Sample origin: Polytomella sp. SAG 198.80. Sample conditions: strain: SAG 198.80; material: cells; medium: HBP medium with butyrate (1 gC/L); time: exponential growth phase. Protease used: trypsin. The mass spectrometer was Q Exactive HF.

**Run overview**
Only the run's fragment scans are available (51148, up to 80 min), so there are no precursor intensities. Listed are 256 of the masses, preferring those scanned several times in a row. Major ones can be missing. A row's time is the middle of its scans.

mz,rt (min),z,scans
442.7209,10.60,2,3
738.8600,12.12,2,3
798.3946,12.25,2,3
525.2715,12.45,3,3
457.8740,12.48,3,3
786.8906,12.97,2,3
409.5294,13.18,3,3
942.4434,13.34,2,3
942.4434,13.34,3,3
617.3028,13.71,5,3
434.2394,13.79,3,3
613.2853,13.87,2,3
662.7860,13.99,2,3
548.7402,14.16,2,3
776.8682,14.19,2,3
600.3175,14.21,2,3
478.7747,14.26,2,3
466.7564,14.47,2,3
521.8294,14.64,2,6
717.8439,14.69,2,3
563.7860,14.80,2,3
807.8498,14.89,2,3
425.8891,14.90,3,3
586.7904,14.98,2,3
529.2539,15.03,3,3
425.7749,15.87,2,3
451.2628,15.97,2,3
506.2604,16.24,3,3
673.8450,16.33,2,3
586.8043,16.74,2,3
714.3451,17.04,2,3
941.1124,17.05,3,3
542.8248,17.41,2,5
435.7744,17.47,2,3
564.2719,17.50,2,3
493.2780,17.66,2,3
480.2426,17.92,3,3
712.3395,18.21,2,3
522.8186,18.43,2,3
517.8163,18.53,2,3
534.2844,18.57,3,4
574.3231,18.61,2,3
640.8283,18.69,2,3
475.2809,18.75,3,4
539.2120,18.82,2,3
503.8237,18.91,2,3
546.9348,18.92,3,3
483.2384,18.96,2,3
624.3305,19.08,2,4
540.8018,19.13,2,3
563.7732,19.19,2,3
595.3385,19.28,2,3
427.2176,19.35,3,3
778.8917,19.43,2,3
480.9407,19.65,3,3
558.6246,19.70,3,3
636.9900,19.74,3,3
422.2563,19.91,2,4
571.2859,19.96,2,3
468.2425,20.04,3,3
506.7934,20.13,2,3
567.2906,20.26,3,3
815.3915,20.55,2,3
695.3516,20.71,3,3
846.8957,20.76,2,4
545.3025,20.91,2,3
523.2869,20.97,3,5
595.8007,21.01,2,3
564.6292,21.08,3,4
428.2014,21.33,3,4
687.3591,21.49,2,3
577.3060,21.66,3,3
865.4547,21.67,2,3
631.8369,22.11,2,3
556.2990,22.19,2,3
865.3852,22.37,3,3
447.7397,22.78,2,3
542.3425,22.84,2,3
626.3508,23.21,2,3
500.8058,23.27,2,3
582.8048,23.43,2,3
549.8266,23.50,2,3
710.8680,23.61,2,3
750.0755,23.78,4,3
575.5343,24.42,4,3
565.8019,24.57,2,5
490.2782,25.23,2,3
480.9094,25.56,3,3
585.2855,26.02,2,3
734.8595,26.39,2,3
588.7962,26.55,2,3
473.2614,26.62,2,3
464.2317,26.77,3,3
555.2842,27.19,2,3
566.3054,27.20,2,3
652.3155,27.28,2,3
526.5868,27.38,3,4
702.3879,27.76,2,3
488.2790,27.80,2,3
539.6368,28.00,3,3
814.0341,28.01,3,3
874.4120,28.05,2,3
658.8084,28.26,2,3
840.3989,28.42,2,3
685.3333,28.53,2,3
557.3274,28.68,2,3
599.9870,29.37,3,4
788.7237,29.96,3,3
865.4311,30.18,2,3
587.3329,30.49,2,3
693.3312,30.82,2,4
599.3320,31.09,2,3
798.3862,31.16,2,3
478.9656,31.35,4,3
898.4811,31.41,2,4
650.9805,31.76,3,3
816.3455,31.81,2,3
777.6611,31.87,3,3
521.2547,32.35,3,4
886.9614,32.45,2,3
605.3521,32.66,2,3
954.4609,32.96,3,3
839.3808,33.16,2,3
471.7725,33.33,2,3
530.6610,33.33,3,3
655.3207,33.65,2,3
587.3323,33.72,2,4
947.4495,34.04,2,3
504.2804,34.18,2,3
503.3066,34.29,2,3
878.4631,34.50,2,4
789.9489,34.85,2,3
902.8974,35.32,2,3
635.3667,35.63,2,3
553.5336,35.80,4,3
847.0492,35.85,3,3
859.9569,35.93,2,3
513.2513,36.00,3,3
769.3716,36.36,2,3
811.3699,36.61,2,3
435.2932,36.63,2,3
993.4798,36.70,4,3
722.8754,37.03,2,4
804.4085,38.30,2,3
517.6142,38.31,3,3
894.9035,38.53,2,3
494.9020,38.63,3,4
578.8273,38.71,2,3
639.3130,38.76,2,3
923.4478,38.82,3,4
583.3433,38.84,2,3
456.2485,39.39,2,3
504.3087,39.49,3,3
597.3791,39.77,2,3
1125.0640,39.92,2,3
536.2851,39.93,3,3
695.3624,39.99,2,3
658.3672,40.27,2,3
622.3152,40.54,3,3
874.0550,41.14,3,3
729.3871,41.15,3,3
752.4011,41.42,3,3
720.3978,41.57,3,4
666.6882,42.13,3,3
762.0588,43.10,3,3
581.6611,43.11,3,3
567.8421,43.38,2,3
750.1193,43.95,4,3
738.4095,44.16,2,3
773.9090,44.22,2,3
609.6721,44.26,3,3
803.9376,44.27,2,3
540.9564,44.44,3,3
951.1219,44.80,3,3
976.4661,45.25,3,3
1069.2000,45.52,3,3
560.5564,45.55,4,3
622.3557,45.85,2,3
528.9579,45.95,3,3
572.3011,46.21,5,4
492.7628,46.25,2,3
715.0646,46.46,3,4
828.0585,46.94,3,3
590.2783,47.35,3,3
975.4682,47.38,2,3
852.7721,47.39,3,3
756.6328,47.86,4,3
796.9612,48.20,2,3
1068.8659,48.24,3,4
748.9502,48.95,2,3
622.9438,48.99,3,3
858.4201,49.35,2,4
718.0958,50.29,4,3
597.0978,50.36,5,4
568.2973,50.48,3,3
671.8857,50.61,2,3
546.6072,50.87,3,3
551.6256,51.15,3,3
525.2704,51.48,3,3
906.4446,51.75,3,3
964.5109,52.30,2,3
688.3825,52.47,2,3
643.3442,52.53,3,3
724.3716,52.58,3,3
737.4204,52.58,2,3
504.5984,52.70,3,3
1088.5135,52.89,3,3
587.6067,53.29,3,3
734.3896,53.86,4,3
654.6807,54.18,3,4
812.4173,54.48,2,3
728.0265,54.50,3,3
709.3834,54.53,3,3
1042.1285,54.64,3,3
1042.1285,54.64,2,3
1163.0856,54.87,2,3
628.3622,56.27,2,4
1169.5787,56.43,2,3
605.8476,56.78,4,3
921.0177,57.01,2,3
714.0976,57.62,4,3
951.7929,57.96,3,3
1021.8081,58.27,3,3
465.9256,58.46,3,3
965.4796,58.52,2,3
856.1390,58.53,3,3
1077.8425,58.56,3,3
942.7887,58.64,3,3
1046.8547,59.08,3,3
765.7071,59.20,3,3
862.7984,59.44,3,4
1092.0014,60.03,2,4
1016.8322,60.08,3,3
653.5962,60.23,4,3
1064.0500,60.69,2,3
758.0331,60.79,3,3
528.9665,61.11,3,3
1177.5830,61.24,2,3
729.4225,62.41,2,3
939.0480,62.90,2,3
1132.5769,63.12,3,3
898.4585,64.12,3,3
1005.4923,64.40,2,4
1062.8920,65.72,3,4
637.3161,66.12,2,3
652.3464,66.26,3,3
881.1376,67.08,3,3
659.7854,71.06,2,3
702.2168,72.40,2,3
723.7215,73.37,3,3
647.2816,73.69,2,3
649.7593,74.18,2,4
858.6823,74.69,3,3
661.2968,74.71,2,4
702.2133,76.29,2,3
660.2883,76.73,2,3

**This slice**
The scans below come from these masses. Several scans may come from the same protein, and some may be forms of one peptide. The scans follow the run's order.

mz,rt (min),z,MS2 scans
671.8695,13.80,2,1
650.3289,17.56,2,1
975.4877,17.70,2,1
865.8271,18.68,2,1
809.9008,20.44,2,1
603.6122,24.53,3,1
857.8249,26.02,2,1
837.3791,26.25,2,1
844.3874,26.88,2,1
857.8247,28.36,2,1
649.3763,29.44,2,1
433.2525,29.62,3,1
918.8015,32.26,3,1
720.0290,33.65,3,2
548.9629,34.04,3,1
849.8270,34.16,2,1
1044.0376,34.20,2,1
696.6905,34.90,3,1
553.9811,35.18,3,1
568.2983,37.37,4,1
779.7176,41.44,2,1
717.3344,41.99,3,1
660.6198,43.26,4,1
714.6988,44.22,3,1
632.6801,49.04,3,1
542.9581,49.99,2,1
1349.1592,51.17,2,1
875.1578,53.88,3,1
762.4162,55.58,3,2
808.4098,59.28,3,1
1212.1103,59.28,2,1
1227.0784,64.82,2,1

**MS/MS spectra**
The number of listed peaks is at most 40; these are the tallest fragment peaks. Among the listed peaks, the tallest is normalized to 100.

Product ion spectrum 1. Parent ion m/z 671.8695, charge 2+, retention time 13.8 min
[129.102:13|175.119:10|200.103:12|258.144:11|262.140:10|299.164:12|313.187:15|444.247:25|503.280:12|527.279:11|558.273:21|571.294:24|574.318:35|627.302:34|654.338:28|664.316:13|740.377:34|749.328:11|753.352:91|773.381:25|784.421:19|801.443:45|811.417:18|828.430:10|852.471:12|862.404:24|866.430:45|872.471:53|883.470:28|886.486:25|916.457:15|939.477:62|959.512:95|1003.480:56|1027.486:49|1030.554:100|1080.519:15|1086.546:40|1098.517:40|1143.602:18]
What each peak is: 129.102 y1-H2O+; 258.144 y2-NH3+; 313.187 b3+; 503.280 y4+; 571.294 y11-NH3++; 574.318 y5+; 784.421 y7-NH3+; 801.443 y7+; 959.512 y9+; 1030.554 y10+
Sequences that fit:
1) IAQASAQVADLQK [firm]
Protein: Uncharacterized protein (PPAR00522_LOCUS20518, A0A7S0YRN1, Polytomella parva)

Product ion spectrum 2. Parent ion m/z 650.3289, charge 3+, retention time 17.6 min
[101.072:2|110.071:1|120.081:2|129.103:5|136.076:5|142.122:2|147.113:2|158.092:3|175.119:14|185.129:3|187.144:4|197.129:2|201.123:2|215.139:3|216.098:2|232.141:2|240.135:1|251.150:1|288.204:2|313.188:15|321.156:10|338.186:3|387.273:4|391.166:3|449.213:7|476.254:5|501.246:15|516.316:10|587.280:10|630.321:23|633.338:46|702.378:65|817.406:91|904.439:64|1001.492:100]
What each peak is: 101.072 imm(Q); 120.081 imm(F); 158.092 y1-NH3+; 175.119 y1+; 187.144 a2+; 197.129 b2-H2O+; 215.139 b2+; 216.098 int(SQ); 288.204 y2+; 387.273 y3+; 501.246 y9++; 516.316 y4+; 702.378 y6+; 817.406 y7+; 904.439 y8+; 1001.492 y9+
Sequences that fit:
1) LTSQKFENPSDGEEVLR [firm]
Protein: H(+)-transporting two-sector ATPase (PPAR00522_LOCUS7494, A0A6U0VAK8, Polytomella parva)

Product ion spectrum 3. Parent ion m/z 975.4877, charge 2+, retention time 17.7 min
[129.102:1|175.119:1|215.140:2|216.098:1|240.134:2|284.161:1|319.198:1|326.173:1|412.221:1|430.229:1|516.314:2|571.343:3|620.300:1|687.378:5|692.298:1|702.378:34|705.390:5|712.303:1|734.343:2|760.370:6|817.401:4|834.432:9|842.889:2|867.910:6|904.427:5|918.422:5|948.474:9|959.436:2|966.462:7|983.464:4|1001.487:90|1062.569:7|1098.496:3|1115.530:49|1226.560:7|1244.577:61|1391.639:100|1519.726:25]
What each peak is: 175.119 y1+; 215.140 b2+; 216.098 int(SQ); 284.161 b3-H2O+; 412.221 b4-H2O+; 430.229 b4+; 516.314 y4+; 687.378 b6-H2O+; 702.378 y6+; 705.390 b6+; 760.370 y13++; 817.401 y7+; 834.432 b7+; 867.910 y15++; 904.427 y8+; 948.474 b8+; 966.462 parent-NH3++; 983.464 y9-H2O+; 1001.487 y9+; 1098.496 y10-NH3+; 1115.530 y10+; 1226.560 y11-H2O+; 1244.577 y11+; 1391.639 y12+; 1519.726 y13+
Sequences that fit:
1) LTSQKFENPSDGEEVLR as its M+1 isotope [firm]
Protein: H(+)-transporting two-sector ATPase (PPAR00522_LOCUS7494, A0A6U0VAK8, Polytomella parva)

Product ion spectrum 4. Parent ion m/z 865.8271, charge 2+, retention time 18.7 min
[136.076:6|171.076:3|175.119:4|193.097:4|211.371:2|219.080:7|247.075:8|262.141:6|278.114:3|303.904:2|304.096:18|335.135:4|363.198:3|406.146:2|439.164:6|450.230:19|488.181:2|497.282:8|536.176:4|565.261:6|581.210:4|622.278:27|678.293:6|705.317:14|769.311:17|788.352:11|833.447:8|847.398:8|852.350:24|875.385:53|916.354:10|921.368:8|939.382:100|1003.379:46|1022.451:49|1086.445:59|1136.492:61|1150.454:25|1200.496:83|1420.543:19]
What each peak is: 136.076 imm(Y); 175.119 y1+; 219.080 a2+; 247.075 b2+; 304.096 b3+; 335.135 int(GYN); 363.198 y3+; 450.230 y4+; 565.261 y5+; 581.210 b5+; 622.278 y6+; 705.317 y7-CH4SO+; 769.311 y7+; 852.350 y8-CH4SO+; 916.354 y8+; 939.382 y9-CH4SO+; 1003.379 y9+; 1086.445 y10-CH4SO+; 1150.454 y10+; 1200.496 y11-CH4SO+
Sequences that fit:
1) DMGYNFSM(+15.99)M(+15.99)GDSTSR [firm]
Protein: H(+)-transporting two-sector ATPase (PPAR00522_LOCUS7494, A0A6U0VAK8, Polytomella parva)

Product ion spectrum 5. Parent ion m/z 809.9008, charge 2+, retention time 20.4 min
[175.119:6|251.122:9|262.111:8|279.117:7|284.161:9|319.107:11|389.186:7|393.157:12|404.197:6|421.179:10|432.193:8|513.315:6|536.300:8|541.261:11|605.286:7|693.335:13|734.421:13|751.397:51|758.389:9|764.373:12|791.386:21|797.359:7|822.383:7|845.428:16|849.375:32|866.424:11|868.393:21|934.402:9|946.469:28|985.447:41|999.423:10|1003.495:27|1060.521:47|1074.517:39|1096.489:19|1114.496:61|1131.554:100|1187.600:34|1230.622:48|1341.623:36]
What each peak is: 175.119 y1+; 389.186 b3+; 513.315 y5+; 758.389 y7+; 845.428 y8+; 946.469 y9+; 1060.521 y10+; 1131.554 y11+; 1230.622 y12+
Sequences that fit:
1) TC(+71.04)LVANTSNMPVAAR [fair]
Protein: H(+)-transporting two-sector ATPase (PPAR00522_LOCUS7494, A0A6U0VAK8, Polytomella parva), if the peptide is right

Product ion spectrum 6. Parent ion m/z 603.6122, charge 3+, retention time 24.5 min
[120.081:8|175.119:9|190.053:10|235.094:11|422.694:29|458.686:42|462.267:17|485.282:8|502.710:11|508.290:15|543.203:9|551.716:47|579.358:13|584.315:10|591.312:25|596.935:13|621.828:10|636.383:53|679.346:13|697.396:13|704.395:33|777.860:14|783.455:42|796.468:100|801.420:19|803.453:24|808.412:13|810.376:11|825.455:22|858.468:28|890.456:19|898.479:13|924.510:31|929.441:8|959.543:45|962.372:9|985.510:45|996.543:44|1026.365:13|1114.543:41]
What each peak is: 120.081 imm(F); 190.053 b1+; 579.358 y4+; 621.828 y10++; 636.383 y5+; 679.346 y11++; 783.455 y6+; 810.376 y13++; 898.479 y7+; 962.372 b8-CH4SO+; 985.510 y8+; 1026.365 b8+; 1114.543 y9+
Sequences that fit:
1) (+42.01)-M(+15.99)DFDKESDFGYIRK [firm]
Protein: H(+)-transporting two-sector ATPase (PPAR00522_LOCUS7494, A0A6U0VAK8, Polytomella parva)

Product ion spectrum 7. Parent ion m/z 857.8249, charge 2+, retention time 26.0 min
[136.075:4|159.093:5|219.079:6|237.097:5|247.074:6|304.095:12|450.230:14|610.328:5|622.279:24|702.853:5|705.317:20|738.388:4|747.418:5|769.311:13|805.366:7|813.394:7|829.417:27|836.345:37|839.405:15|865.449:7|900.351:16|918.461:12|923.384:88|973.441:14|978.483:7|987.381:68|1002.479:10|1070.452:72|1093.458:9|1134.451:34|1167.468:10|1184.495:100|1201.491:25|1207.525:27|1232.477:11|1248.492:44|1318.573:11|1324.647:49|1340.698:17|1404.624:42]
Relative to scan 4, this peptide measures about 16.00 Da lighter. The peaks in common include that scan's b2+, b3+, y4+, y6+ and y7+. Moved by the same mass: that scan's y8+ to 900.351, y9+ to 987.381, y10+ to 1134.451.
What each peak is: 136.075 imm(Y); 219.079 a2+; 247.074 b2+; 304.095 b3+; 450.230 y4+; 622.279 y6+; 705.317 y7-CH4SO+; 769.311 y7+; 900.351 y8+; 923.384 y9-CH4SO+; 987.381 y9+; 1070.452 y10-CH4SO+; 1134.451 y10+; 1184.495 y11-CH4SO+; 1248.492 y11+
Sequences that fit:
1) DMGYNFSMM(+15.99)GDSTSR [firm]
Protein: H(+)-transporting two-sector ATPase (PPAR00522_LOCUS7494, A0A6U0VAK8, Polytomella parva)

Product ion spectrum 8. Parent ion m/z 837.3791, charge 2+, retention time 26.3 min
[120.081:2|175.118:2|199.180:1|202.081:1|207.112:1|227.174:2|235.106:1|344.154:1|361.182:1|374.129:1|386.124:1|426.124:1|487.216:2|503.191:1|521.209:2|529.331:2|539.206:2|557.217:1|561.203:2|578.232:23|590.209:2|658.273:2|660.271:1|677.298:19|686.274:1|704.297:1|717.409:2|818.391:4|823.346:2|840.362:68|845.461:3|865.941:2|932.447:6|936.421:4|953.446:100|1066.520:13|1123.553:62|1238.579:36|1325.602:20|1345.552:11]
What each peak is: 120.081 imm(F); 175.118 y1+; 199.180 int(II-CO); 202.081 int(SN); 207.112 a2+; 227.174 int(II); 235.106 b2+; 344.154 y3-NH3+; 361.182 y3+; 374.129 int(NSDG); 521.209 y4+; 561.203 y5-NH3+; 578.232 y5+; 590.209 b6-H2O+; 660.271 y6-NH3+; 677.298 y6+; 823.346 y7-NH3+; 840.362 y7+; 936.421 y8-NH3+; 953.446 y8+; 1066.520 y9+; 1123.553 y10+; 1238.579 y11+; 1325.602 y12+
Sequences that fit:
1) FSNSDGIIYVGC(+57.02)GER [firm]
Protein: H(+)-transporting two-sector ATPase (PPAR00522_LOCUS7494, A0A6U0VAK8, Polytomella parva)

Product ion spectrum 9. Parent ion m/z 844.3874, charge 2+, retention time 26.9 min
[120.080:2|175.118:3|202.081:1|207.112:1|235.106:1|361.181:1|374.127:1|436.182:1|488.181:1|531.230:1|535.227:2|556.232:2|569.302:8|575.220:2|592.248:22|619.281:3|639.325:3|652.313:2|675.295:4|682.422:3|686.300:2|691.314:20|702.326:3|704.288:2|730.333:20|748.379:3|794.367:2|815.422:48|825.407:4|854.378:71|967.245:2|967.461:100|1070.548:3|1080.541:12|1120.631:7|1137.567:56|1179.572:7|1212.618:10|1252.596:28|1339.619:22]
Relative to scan 8, the neutral mass is about 14.02 Da heavier. The peaks in common include that scan's b2+, y1+ and y3+. Moved by the same mass: that scan's y4+ to 535.227, y5+ to 592.248, y6+ to 691.314, y7+ to 854.378, y8+ to 967.461.
What each peak is: 120.080 imm(F); 175.118 y1+; 202.081 int(SN); 207.112 a2+; 235.106 b2+; 361.181 y3+; 374.127 int(NSDG); 436.182 b4+; 535.227 y4+; 575.220 y5-NH3+; 592.248 y5+; 691.314 y6+; 704.288 b7-NH3+; 854.378 y7+; 967.461 y8+; 1080.541 y9+; 1137.567 y10+; 1252.596 y11+; 1339.619 y12+
Sequences that fit:
1) FSNSDGIIYVGC(+71.04)GER [good]
Protein: H(+)-transporting two-sector ATPase (PPAR00522_LOCUS7494, A0A6U0VAK8, Polytomella parva)

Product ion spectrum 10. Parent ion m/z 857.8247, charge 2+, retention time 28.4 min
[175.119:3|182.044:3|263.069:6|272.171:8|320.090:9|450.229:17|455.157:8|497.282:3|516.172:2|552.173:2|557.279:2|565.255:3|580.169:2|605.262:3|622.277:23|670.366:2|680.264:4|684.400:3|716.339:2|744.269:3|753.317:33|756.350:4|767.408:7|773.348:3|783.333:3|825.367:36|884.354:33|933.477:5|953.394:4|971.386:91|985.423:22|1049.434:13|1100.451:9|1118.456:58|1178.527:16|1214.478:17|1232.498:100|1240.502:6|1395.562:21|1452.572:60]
Compared with scan 4, the neutral mass is about 16.00 Da lighter. The peaks in common include scan 4's y1+, y4+, y5+ and y6+. Shifted by that mass: scan 4's y7+ to 753.317.
What each peak is: 175.119 y1+; 263.069 b2+; 320.090 b3+; 450.229 y4+; 565.255 y5+; 580.169 b5-NH3+; 622.277 y6+; 680.264 b6-CH4SO+; 744.269 b6+; 753.317 y7+; 884.354 y8+; 971.386 y9+; 1100.451 y10-H2O+; 1118.456 y10+; 1214.478 y11-H2O+; 1232.498 y11+; 1395.562 y12+; 1452.572 y13+
Sequences that fit:
1) DM(+15.99)GYNFSMMGDSTSR [firm]
Protein: H(+)-transporting two-sector ATPase (PPAR00522_LOCUS7494, A0A6U0VAK8, Polytomella parva)

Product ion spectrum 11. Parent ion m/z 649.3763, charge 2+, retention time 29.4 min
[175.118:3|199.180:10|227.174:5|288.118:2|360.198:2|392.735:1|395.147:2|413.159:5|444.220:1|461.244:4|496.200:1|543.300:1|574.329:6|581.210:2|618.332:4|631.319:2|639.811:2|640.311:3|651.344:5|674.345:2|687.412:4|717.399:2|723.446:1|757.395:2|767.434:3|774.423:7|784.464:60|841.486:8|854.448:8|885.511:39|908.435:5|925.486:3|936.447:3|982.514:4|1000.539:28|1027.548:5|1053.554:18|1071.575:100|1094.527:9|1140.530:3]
What each peak is: 175.118 y1+; 199.180 a2+; 227.174 b2+; 288.118 int(ADT); 360.198 y3+; 392.735 y7++; 444.220 y4-NH3+; 461.244 y4+; 574.329 y5+; 687.412 y6+; 767.434 y7-NH3+; 784.464 y7+; 885.511 y8+; 1000.539 y9+; 1071.575 y10+
Sequences that fit:
1) LIADTPLLTGQR [firm]
Protein: H(+)-transporting two-sector ATPase (PPAR00522_LOCUS7494, A0A6U0VAK8, Polytomella parva)

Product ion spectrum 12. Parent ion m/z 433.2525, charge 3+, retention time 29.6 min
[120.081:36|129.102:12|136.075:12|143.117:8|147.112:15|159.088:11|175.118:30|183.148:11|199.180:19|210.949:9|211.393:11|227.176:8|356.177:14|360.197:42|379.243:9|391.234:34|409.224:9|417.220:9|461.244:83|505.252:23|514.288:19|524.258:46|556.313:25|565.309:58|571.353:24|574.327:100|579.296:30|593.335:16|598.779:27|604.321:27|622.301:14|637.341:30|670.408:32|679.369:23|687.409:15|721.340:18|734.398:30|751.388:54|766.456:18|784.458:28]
Same neutral mass as scan 11, in a different charge state and at about the same time. The peaks in common include that scan's b2+, y1+, y3+, y4+, y5+, y6+ and y7+.
What each peak is: 175.118 y1+; 199.180 a2+; 227.176 b2+; 360.197 y3+; 461.244 y4+; 514.288 b5+; 556.313 y5-H2O+; 574.327 y5+; 687.409 y6+; 766.456 y7-H2O+; 784.458 y7+
Sequences that fit:
1) LIADTPLLTGQR [firm]
Protein: H(+)-transporting two-sector ATPase (PPAR00522_LOCUS7494, A0A6U0VAK8, Polytomella parva)

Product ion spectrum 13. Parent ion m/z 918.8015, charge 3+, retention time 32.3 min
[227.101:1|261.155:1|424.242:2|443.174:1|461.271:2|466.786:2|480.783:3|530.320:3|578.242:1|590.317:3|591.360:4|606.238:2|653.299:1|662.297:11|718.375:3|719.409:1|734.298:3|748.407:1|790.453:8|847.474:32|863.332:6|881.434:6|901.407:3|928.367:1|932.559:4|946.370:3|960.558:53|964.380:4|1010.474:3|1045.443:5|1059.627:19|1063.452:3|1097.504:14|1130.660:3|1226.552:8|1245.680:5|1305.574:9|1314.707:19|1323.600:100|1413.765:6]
What each peak is: 227.101 int(PE); 261.155 y2+; 424.242 b9++; 443.174 int(PESE); 461.271 y4+; 480.783 b10++; 530.320 b11++; 590.317 y5+; 591.360 b5+; 606.238 int(PESEY); 653.299 y11-H2O++; 662.297 y11++; 718.375 y6+; 719.409 b7+; 734.298 int(PESEYQ); 790.453 b8+; 847.474 b9+; 881.434 y7+; 932.559 a10+; 960.558 b10+; 1010.474 y8+; 1059.627 b11+; 1097.504 y9+; 1130.660 b12+; 1226.552 y10+; 1245.680 b13+; 1314.707 b14-H2O+; 1323.600 y11+; 1413.765 b15-H2O+
Sequences that fit:
1) VIHLQAGAGIVADSVPESEYQETVNK [firm]
Protein: anthranilate synthase (PPAR00522_LOCUS17232, A0A7S0YMU6, Polytomella parva)

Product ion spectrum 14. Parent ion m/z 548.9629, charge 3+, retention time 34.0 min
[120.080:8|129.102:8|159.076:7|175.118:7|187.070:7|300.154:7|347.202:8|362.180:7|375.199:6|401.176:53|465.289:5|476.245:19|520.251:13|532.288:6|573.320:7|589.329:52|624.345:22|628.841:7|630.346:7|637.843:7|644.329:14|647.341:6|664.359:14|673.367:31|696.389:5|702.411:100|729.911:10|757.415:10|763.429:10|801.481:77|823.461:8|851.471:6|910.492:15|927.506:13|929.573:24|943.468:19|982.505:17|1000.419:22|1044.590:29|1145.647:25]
What each peak is: 159.076 a2+; 175.118 y1+; 187.070 b2+; 300.154 b3+; 347.202 y3+; 465.289 y8++; 476.245 y4+; 589.329 y5+; 628.841 y11-H2O++; 637.843 y11++; 664.359 y12-H2O++; 673.367 y12++; 702.411 y6+; 729.911 y13++; 801.481 y7+; 929.573 y8+; 943.468 b9+; 1145.647 y10+
Sequences that fit:
1) DALAETDKVILETAR [firm]
Protein: H(+)-transporting two-sector ATPase (PPAR00522_LOCUS7494, A0A6U0VAK8, Polytomella parva)

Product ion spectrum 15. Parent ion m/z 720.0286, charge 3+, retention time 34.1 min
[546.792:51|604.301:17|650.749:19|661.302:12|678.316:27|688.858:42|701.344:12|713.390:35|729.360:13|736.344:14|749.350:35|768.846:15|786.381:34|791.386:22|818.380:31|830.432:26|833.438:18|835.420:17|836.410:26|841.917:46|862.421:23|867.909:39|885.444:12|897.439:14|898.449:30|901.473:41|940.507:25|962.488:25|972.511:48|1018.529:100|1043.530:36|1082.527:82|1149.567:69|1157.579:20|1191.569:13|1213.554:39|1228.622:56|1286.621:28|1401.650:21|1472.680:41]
What each peak is: 768.846 y14++; 786.381 y15-CH4SO++; 818.380 y15++; 867.909 y16++; 897.439 y7+; 1018.529 y10-CH4SO+; 1082.527 y10+; 1149.567 y11-CH4SO+; 1213.554 y11+; 1286.621 y12-CH4SO+; 1401.650 y13-CH4SO+; 1472.680 y14-CH4SO+
Sequences that fit:
1) VAGPVVVADHMGGAAM(+15.99)YELVR [good]
Protein: H(+)-transporting two-sector ATPase (PPAR00522_LOCUS7494, A0A6U0VAK8, Polytomella parva)

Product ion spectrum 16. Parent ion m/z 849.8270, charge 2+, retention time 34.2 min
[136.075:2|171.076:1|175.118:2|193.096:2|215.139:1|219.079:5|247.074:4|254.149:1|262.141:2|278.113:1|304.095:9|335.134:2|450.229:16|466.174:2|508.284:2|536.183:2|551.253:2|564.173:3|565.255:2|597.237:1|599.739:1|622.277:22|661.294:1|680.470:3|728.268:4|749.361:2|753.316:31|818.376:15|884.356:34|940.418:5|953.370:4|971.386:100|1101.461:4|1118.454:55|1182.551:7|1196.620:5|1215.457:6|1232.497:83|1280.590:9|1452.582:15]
Against scan 10, the neutral mass is about 16.00 Da lighter. Shared peaks include scan 10's y5+, y6+, y7+, y8+, y9+, y10+, y11+ and y13+. Shifted by that mass: scan 10's b2+ to 247.074, b3+ to 304.095, b6+ to 728.268.
What each peak is: 136.075 imm(Y); 175.118 y1+; 219.079 a2+; 247.074 b2+; 278.113 int(YN); 304.095 b3+; 335.134 int(GYN); 450.229 y4+; 466.174 int(MGYN); 564.173 b5-NH3+; 565.255 y5+; 622.277 y6+; 728.268 b6+; 753.316 y7+; 884.356 y8+; 953.370 y9-H2O+; 971.386 y9+; 1118.454 y10+; 1232.497 y11+; 1452.582 y13+
Sequences that fit:
1) DMGYNFSMMGDSTSR [firm]
Protein: H(+)-transporting two-sector ATPase (PPAR00522_LOCUS7494, A0A6U0VAK8, Polytomella parva)

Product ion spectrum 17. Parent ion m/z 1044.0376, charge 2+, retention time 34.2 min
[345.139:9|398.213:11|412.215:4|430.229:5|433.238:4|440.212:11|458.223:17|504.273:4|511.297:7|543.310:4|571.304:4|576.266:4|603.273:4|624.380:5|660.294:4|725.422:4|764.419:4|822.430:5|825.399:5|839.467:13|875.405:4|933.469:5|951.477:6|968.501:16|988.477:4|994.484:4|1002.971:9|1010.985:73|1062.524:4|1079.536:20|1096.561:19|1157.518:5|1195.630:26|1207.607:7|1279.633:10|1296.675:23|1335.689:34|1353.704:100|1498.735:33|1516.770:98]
What each peak is: 345.139 int(ENT); 398.213 y3+; 430.229 a5+; 440.212 b5-H2O+; 458.223 b5+; 511.297 y4+; 543.310 a6+; 571.304 b6+; 624.380 y5+; 725.422 y6+; 822.430 y7-NH3+; 839.467 y7+; 951.477 y8-NH3+; 968.501 y8+; 1079.536 y9-NH3+; 1096.561 y9+; 1195.630 y10+; 1279.633 y11-NH3+; 1296.675 y11+; 1335.689 y12-H2O+; 1353.704 y12+; 1498.735 y13-H2O+; 1516.770 y13+
Sequences that fit:
1) ITAGDIYGTVQENTLINHK [firm]
Protein: H(+)-transporting two-sector ATPase (PPAR00522_LOCUS7494, A0A6U0VAK8, Polytomella parva)

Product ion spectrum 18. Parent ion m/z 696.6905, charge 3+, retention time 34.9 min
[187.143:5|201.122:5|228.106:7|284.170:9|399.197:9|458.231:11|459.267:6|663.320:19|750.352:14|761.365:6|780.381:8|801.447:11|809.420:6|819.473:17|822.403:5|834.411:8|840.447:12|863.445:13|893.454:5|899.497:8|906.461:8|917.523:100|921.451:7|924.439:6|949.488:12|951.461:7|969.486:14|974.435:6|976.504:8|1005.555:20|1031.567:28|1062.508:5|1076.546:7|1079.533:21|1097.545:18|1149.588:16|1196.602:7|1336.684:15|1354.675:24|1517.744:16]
Compared with scan 17, the neutral mass is about 0.99 Da heavier. Moved by the same mass: that scan's y3+ to 399.197, y7+ to 840.447, y8+ to 969.486, y9+ to 1097.545, y10+ to 1196.602.
What each peak is: 187.143 a2+; 284.170 y2+; 399.197 y3+; 840.447 y7+; 951.461 y8-H2O+; 969.486 y8+; 1079.533 y9-H2O+; 1097.545 y9+; 1196.602 y10+; 1336.684 y12-H2O+; 1354.675 y12+; 1517.744 y13+
Sequences that fit:
1) ITAGDIYGTVQENTLIN(+0.98)HK [fair]
2) ITAGDIYGTVQEN(+0.98)TLINHK [speculative]
Protein: H(+)-transporting two-sector ATPase (PPAR00522_LOCUS7494, A0A6U0VAK8, Polytomella parva)

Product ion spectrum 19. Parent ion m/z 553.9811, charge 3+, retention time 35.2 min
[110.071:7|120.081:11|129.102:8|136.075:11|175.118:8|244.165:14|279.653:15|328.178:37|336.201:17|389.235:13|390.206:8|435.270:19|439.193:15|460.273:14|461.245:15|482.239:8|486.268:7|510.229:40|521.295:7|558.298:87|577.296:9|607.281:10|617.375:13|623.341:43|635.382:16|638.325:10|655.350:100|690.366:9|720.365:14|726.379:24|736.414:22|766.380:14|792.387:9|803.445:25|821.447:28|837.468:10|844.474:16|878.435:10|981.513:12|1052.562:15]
What each peak is: 110.071 imm(H); 175.118 y1+; 279.653 y6++; 328.178 y7++; 336.201 b3+; 390.206 y4+; 435.270 b4+; 461.245 y5+; 486.268 int(VISW); 558.298 y6+; 617.375 b6-H2O+; 635.382 b6+; 638.325 y7-NH3+; 655.350 y7+; 726.379 y8+
Sequences that fit:
1) VVHVISWLAPPAGASR [firm]
Protein: anthranilate synthase (PPAR00522_LOCUS17232, A0A7S0YMU6, Polytomella parva)

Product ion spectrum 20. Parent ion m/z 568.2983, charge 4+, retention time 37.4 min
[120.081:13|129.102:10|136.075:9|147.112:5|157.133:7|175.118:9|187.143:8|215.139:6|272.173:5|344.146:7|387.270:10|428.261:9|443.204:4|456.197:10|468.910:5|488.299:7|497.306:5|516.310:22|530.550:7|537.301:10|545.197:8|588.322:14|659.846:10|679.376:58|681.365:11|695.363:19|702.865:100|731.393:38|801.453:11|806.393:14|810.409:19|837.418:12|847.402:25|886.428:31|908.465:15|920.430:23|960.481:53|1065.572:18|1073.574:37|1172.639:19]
What each peak is: 136.075 imm(Y); 175.118 y1+; 387.270 y3+; 516.310 y4+; 537.301 b11++; 659.846 b14++; 679.376 y5+; 695.363 b15++; 810.409 y6+
Sequences that fit:
1) KVAGPVVVADHMGGAAMYELVR [good]
Protein: H(+)-transporting two-sector ATPase (PPAR00522_LOCUS7494, A0A6U0VAK8, Polytomella parva)

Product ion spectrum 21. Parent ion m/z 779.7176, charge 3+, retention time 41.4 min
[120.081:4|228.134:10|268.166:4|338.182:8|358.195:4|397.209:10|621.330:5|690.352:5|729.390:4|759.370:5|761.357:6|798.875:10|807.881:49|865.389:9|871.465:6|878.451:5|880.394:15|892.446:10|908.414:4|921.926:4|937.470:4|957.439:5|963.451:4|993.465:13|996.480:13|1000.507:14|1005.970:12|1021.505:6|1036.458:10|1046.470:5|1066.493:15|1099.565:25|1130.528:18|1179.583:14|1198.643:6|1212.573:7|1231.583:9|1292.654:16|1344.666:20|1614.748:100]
What each peak is: 120.081 imm(F); 228.134 b3+; 268.166 int(AVP); 397.209 int(PALD); 759.370 y12++; 798.875 y13-H2O++; 807.881 y13++; 865.389 y14++; 921.926 y15++; 957.439 y16++; 1005.970 y17++; 1212.573 y9-NH3+; 1614.748 y13+
Sequences that fit:
1) GVAVPALDPSSNW(+31.99)EFRPTSFK [speculative]
Protein: H(+)-transporting two-sector ATPase (PPAR00522_LOCUS7494, A0A6U0VAK8, Polytomella parva), if the peptide is right

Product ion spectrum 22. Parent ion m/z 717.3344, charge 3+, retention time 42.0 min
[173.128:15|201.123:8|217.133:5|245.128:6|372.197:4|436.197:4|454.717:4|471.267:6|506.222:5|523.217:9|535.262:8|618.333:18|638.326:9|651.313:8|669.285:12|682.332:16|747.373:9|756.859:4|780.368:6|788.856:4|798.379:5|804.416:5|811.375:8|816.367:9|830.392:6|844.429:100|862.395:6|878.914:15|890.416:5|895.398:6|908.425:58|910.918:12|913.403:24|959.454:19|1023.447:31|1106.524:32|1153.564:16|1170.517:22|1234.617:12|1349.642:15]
What each peak is: 173.128 a2+; 201.123 b2+; 372.197 y3-CH4SO+; 436.197 y3+; 454.717 y7++; 471.267 y4-CH4SO+; 506.222 int(DKFD); 523.217 int(PFYD); 535.262 y4+; 618.333 y5-CH4SO+; 651.313 int(PFYDK); 682.332 y5+; 747.373 y6-CH4SO+; 756.859 y12-CH4SO++; 788.856 y12++; 798.379 int(PFYDKF); 811.375 y6+; 830.392 y13-CH4SO++; 844.429 y7-CH4SO+; 862.395 y13++; 878.914 y14-CH4SO++; 890.416 y7-H2O+; 908.425 y7+; 910.918 y14++; 959.454 y8-CH4SO+; 1023.447 y8+; 1106.524 y9-CH4SO+; 1170.517 y9+; 1234.617 y10-CH4SO+; 1349.642 y11-CH4SO+
Sequences that fit:
1) SLEPFYDKFDPEFVNM(+15.99)R [firm]
Protein: H(+)-transporting two-sector ATPase (PPAR00522_LOCUS7494, A0A6U0VAK8, Polytomella parva)

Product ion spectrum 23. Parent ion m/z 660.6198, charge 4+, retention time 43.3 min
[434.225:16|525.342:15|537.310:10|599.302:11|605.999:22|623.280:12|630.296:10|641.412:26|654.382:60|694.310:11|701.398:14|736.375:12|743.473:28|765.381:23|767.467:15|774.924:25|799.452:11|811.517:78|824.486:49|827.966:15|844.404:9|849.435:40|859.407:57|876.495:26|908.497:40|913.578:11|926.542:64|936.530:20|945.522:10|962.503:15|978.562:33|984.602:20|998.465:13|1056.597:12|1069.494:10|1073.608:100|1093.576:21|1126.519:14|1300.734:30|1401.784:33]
What each peak is: 525.342 b5+; 537.310 y9++; 605.999 y16+++; 630.296 int(PGIM(+15.99)TN); 641.412 y5+; 654.382 b6+; 701.398 y12++; 767.467 b7+; 774.924 y13++; 811.517 y7+; 824.486 b8+; 876.495 y16-CH4SO++; 908.497 y16++; 926.542 y8+; 978.562 b10+; 1056.597 y9-NH3+; 1073.608 y9+; 1300.734 y11+; 1401.784 y12+
Sequences that fit:
1) KPLSVELGPGIM(+15.99)TNIFDGIQRPLK [firm]
Protein: H(+)-transporting two-sector ATPase (PPAR00522_LOCUS7494, A0A6U0VAK8, Polytomella parva)

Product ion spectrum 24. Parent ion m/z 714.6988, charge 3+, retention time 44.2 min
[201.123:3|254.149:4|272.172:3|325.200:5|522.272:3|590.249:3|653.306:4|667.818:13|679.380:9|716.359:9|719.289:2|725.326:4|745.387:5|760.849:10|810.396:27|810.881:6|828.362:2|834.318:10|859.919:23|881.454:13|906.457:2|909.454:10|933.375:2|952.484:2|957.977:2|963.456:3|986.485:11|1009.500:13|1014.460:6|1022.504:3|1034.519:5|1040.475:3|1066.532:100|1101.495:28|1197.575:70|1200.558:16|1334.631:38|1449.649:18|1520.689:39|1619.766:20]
Against scan 15, this peptide measures about 15.99 Da lighter. Moved by the same mass, divided by the ion's charge: scan 15's y7+ to 881.454, y10+ to 1066.532, y11+ to 1197.575, y14++ to 760.849, y15++ to 810.396.
What each peak is: 254.149 int(GPV); 667.818 y12++; 679.380 y5+; 725.326 y13++; 760.849 y14++; 810.396 y15++; 859.919 y16++; 881.454 y7+; 909.454 y17++; 952.484 y8+; 957.977 y18++; 986.485 y19++; 1009.500 y9+; 1066.532 y10+; 1197.575 y11+; 1334.631 y12+; 1449.649 y13+; 1520.689 y14+; 1619.766 y15+
Sequences that fit:
1) VAGPVVVADHMGGAAMYELVR [firm]
Protein: H(+)-transporting two-sector ATPase (PPAR00522_LOCUS7494, A0A6U0VAK8, Polytomella parva)

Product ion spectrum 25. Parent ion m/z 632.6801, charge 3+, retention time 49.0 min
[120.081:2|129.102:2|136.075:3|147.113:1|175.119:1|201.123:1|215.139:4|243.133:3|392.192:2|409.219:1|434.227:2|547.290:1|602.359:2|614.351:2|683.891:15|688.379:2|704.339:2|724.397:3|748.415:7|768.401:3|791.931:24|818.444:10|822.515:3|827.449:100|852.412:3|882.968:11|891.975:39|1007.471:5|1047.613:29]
What each peak is: 120.081 imm(F); 136.075 imm(Y); 175.119 y1+; 215.139 a2+; 243.133 b2+; 392.192 y3-NH3+; 409.219 y3+; 602.359 y10++; 683.891 y11++; 724.397 y6+; 748.415 y12++; 791.931 y13++; 818.444 y14-H2O++; 827.449 y14++; 882.968 y15-H2O++; 891.975 y15++; 1047.613 y9+
Sequences that fit:
1) LEASEYRPLLTTLFSR [firm]
Protein: Uncharacterized protein (PPAR00522_LOCUS20518, A0A7S0YRN1, Polytomella parva)

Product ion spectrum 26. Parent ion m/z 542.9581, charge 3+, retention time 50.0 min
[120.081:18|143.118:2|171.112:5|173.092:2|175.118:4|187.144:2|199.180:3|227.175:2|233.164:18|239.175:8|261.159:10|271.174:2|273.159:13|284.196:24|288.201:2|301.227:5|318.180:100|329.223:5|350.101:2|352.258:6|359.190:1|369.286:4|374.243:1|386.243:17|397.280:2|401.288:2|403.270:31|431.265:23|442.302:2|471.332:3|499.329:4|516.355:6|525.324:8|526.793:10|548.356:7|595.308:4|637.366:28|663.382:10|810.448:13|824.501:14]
What each peak is: 120.081 imm(F); 173.092 a2+; 175.118 y1+; 271.174 y2-NH3+; 288.201 y2+; 401.288 y3+; 526.793 y8++; 548.356 y4+; 663.382 y5+; 810.448 y6+
Sequences that fit:
1) AELNFNKFDFLLR [firm]
Protein: Uncharacterized protein (PPAR00522_LOCUS20518, A0A7S0YRN1, Polytomella parva)

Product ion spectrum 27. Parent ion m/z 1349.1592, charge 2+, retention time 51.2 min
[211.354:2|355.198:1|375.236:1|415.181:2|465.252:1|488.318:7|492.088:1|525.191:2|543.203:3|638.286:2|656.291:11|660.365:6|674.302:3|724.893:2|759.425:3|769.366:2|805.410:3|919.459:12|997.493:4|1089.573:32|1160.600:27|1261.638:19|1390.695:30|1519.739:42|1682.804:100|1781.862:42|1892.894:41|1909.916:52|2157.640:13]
What each peak is: 375.236 y3+; 415.181 b4+; 488.318 y4+; 656.291 b7-H2O+; 660.365 y6+; 674.302 b7+; 759.425 y7+; 769.366 b8-H2O+; 919.459 y8+; 997.493 b10-NH3+; 1089.573 y10+; 1160.600 y11+; 1261.638 y12+; 1390.695 y13+; 1519.739 y14+; 1682.804 y15+; 1781.862 y16+; 1892.894 y17-NH3+; 1909.916 y17+
Sequences that fit:
1) LEGDSATIQVYEETAGLC(+57.02)VGDIVTR as its M+1 isotope [firm]
Protein: H(+)-transporting two-sector ATPase (PPAR00522_LOCUS7494, A0A6U0VAK8, Polytomella parva)

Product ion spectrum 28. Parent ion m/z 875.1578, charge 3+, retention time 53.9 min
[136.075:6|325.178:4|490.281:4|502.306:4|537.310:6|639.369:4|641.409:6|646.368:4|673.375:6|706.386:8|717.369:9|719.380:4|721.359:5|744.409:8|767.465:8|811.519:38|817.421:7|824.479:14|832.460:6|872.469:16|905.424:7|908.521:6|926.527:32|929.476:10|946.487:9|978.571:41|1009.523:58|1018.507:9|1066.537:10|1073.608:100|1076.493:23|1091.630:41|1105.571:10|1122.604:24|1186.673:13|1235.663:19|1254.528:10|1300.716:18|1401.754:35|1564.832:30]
Against scan 23, this peptide measures about 16.00 Da lighter. The peaks in common include that scan's b10+, y5+, y7+, y8+, y9+, y9++, y11+ and y12+.
What each peak is: 537.310 y9++; 639.369 int(PLSVEL); 641.409 y5+; 719.380 b14++; 767.465 b7+; 811.519 y7+; 824.479 b8+; 832.460 y23+++; 908.521 y8-H2O+; 926.527 y8+; 978.571 b10+; 1073.608 y9+; 1091.630 b11+; 1186.673 y10+; 1300.716 y11+; 1401.754 y12+
Sequences that fit:
1) KPLSVELGPGIMTNIFDGIQRPLK [good]
Protein: H(+)-transporting two-sector ATPase (PPAR00522_LOCUS7494, A0A6U0VAK8, Polytomella parva)

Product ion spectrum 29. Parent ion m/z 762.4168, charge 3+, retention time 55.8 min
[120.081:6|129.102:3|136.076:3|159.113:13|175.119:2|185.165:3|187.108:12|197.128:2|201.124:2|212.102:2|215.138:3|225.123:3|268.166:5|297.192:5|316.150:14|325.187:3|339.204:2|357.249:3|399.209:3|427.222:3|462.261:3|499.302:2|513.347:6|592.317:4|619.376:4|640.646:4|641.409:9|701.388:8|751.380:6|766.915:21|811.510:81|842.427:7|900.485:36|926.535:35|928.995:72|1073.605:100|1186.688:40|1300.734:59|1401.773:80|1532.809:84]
Relative to scan 28, this peptide measures about 338.22 Da lighter. Shared peaks include that scan's y5+, y7+, y8+, y9+, y10+, y11+ and y12+.
What each peak is: 120.081 imm(F); 129.102 y1-H2O+; 159.113 a2+; 187.108 b2+; 212.102 int(GPG); 268.166 int(LGP); 316.150 b3+; 325.187 int(LGPG); 357.249 y3+; 513.347 y4+; 641.409 y5+; 701.388 y12++; 766.915 y13++; 811.510 y7+; 900.485 y16++; 926.535 y8+; 928.995 y17++; 1073.605 y9+; 1186.688 y10+; 1300.734 y11+; 1401.773 y12+; 1532.809 y13+
Sequences that fit:
1) SVELGPGIMTNIFDGIQRPLK [firm]
Protein: H(+)-transporting two-sector ATPase (PPAR00522_LOCUS7494, A0A6U0VAK8, Polytomella parva)

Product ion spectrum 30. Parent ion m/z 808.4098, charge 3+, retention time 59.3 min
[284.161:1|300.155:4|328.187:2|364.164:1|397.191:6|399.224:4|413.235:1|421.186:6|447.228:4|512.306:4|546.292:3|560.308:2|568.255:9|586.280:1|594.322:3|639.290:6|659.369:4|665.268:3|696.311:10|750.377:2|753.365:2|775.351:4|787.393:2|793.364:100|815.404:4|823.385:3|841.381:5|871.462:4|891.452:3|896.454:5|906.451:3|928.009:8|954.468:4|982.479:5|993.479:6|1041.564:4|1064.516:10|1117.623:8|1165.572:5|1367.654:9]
What each peak is: 284.161 int(PSV); 300.155 int(LDA); 328.187 b3+; 364.164 y3+; 399.224 b4+; 421.186 y4+; 512.306 b5+; 568.255 y5+; 639.290 y6+; 659.369 b6+; 696.311 y7+; 793.364 y8+; 906.451 y9+; 993.479 y10+
Sequences that fit:
1) VLDALFPSVLGGTC(+57.02)SIPGAFGC(+57.02)GK [firm]
Protein: H(+)-transporting two-sector ATPase (PPAR00522_LOCUS7494, A0A6U0VAK8, Polytomella parva)

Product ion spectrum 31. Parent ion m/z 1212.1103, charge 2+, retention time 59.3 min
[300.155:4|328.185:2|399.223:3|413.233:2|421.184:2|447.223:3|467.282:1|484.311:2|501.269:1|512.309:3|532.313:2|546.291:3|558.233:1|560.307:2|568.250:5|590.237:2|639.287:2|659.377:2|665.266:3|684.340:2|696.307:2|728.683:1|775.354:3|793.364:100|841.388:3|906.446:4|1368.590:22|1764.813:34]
Same neutral mass as scan 30, at another charge and at about the same time. The peaks in common include scan 30's b5+, b6+, y4+, y5+, y6+, y7+, y8+ and y9+.
What each peak is: 300.155 int(LDA); 328.185 b3+; 399.223 b4+; 421.184 y4+; 447.223 int(DALF); 484.311 a5+; 512.309 b5+; 568.250 y5+; 590.237 int(PGAFGC(+57.02)); 639.287 y6+; 659.377 b6+; 696.307 y7+; 793.364 y8+; 906.446 y9+; 1368.590 y14+; 1764.813 y18+
Sequences that fit:
1) VLDALFPSVLGGTC(+57.02)SIPGAFGC(+57.02)GK [good]
Protein: H(+)-transporting two-sector ATPase (PPAR00522_LOCUS7494, A0A6U0VAK8, Polytomella parva)

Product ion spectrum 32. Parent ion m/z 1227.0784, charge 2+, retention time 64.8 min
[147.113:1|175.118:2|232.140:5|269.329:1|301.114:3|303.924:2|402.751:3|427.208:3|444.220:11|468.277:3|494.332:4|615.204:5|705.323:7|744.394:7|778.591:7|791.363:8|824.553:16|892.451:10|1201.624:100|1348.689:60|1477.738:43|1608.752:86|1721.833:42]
What each peak is: 175.118 y1+; 232.140 y2+; 301.114 b3+; 444.220 y4+; 615.204 b6-NH3+; 1201.624 y11+; 1348.689 y12+; 1477.738 y13+
Sequences that fit:
1) GNEMAEVLMEFPTLTMTLPDGR as its M+1 isotope [good]
Protein: H(+)-transporting two-sector ATPase (PPAR00522_LOCUS7494, A0A6U0VAK8, Polytomella parva)

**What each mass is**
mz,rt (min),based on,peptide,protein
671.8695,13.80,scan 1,IAQASAQVADLQK,Uncharacterized protein (A0A7S0YRN1)
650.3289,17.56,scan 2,LTSQKFENPSDGEEVLR,H(+)-transporting two-sector ATPase (A0A6U0VAK8)
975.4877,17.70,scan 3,LTSQKFENPSDGEEVLR as its M+1 isotope,H(+)-transporting two-sector ATPase (A0A6U0VAK8)
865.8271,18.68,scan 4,DMGYNFSM(+15.99)M(+15.99)GDSTSR,H(+)-transporting two-sector ATPase (A0A6U0VAK8)
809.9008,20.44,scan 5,TC(+71.04)LVANTSNMPVAAR (uncertain),"H(+)-transporting two-sector ATPase (A0A6U0VAK8), if the peptide is right"
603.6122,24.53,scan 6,(+42.01)-M(+15.99)DFDKESDFGYIRK,H(+)-transporting two-sector ATPase (A0A6U0VAK8)
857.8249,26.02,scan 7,DMGYNFSMM(+15.99)GDSTSR,H(+)-transporting two-sector ATPase (A0A6U0VAK8)
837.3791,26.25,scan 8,FSNSDGIIYVGC(+57.02)GER,H(+)-transporting two-sector ATPase (A0A6U0VAK8)
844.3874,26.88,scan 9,FSNSDGIIYVGC(+71.04)GER,H(+)-transporting two-sector ATPase (A0A6U0VAK8)
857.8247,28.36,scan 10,DM(+15.99)GYNFSMMGDSTSR,H(+)-transporting two-sector ATPase (A0A6U0VAK8)
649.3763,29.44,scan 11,LIADTPLLTGQR,H(+)-transporting two-sector ATPase (A0A6U0VAK8)
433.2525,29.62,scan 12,LIADTPLLTGQR,H(+)-transporting two-sector ATPase (A0A6U0VAK8)
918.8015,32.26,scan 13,VIHLQAGAGIVADSVPESEYQETVNK,anthranilate synthase (A0A7S0YMU6)
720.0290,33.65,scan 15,VAGPVVVADHMGGAAM(+15.99)YELVR,H(+)-transporting two-sector ATPase (A0A6U0VAK8)
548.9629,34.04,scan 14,DALAETDKVILETAR,H(+)-transporting two-sector ATPase (A0A6U0VAK8)
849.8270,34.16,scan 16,DMGYNFSMMGDSTSR,H(+)-transporting two-sector ATPase (A0A6U0VAK8)
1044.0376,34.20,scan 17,ITAGDIYGTVQENTLINHK,H(+)-transporting two-sector ATPase (A0A6U0VAK8)
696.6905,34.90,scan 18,ITAGDIYGTVQENTLIN(+0.98)HK (site uncertain),H(+)-transporting two-sector ATPase (A0A6U0VAK8)
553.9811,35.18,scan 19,VVHVISWLAPPAGASR,anthranilate synthase (A0A7S0YMU6)
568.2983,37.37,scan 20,KVAGPVVVADHMGGAAMYELVR,H(+)-transporting two-sector ATPase (A0A6U0VAK8)
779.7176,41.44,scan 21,GVAVPALDPSSNW(+31.99)EFRPTSFK (only a guess),"H(+)-transporting two-sector ATPase (A0A6U0VAK8), if the peptide is right"
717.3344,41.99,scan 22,SLEPFYDKFDPEFVNM(+15.99)R,H(+)-transporting two-sector ATPase (A0A6U0VAK8)
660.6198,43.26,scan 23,KPLSVELGPGIM(+15.99)TNIFDGIQRPLK,H(+)-transporting two-sector ATPase (A0A6U0VAK8)
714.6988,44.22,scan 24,VAGPVVVADHMGGAAMYELVR,H(+)-transporting two-sector ATPase (A0A6U0VAK8)
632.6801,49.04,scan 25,LEASEYRPLLTTLFSR,Uncharacterized protein (A0A7S0YRN1)
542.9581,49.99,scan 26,AELNFNKFDFLLR,Uncharacterized protein (A0A7S0YRN1)
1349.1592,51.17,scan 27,LEGDSATIQVYEETAGLC(+57.02)VGDIVTR as its M+1 isotope,H(+)-transporting two-sector ATPase (A0A6U0VAK8)
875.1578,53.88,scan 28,KPLSVELGPGIMTNIFDGIQRPLK,H(+)-transporting two-sector ATPase (A0A6U0VAK8)
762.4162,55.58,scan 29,SVELGPGIMTNIFDGIQRPLK,H(+)-transporting two-sector ATPase (A0A6U0VAK8)
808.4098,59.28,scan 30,VLDALFPSVLGGTC(+57.02)SIPGAFGC(+57.02)GK,H(+)-transporting two-sector ATPase (A0A6U0VAK8)
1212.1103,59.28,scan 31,VLDALFPSVLGGTC(+57.02)SIPGAFGC(+57.02)GK,H(+)-transporting two-sector ATPase (A0A6U0VAK8)
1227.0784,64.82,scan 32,GNEMAEVLMEFPTLTMTLPDGR as its M+1 isotope,H(+)-transporting two-sector ATPase (A0A6U0VAK8)

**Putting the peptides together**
- Scans 1, 25 and 26: 3 peptides of Uncharacterized protein (PPAR00522_LOCUS20518, A0A7S0YRN1, Polytomella parva). These scans cover residues 392-407, 1167-1179 and 1876-1888 of its 2604 residues.
- Scans 2, 3, 4, 6, 7, 8, 9, 10, 11, 12, 14, 15, 16, 17, 18, 20, 22, 23, 24, 27, 28, 29, 30, 31 and 32: 15 peptides of H(+)-transporting two-sector ATPase (PPAR00522_LOCUS7494, A0A6U0VAK8, Polytomella parva). These scans cover residues 1-35, 48-72, 75-98, 137-155, 211-246, 256-292, 330-344, 451-467, 490-504 and 575-591 of its 608 residues. Scans 5 and 21 may belong here too.
- Scans 13 and 19: 2 peptides of anthranilate synthase (PPAR00522_LOCUS17232, A0A7S0YMU6, Polytomella parva). These scans cover residues 250-265 and 587-612 of its 628 residues.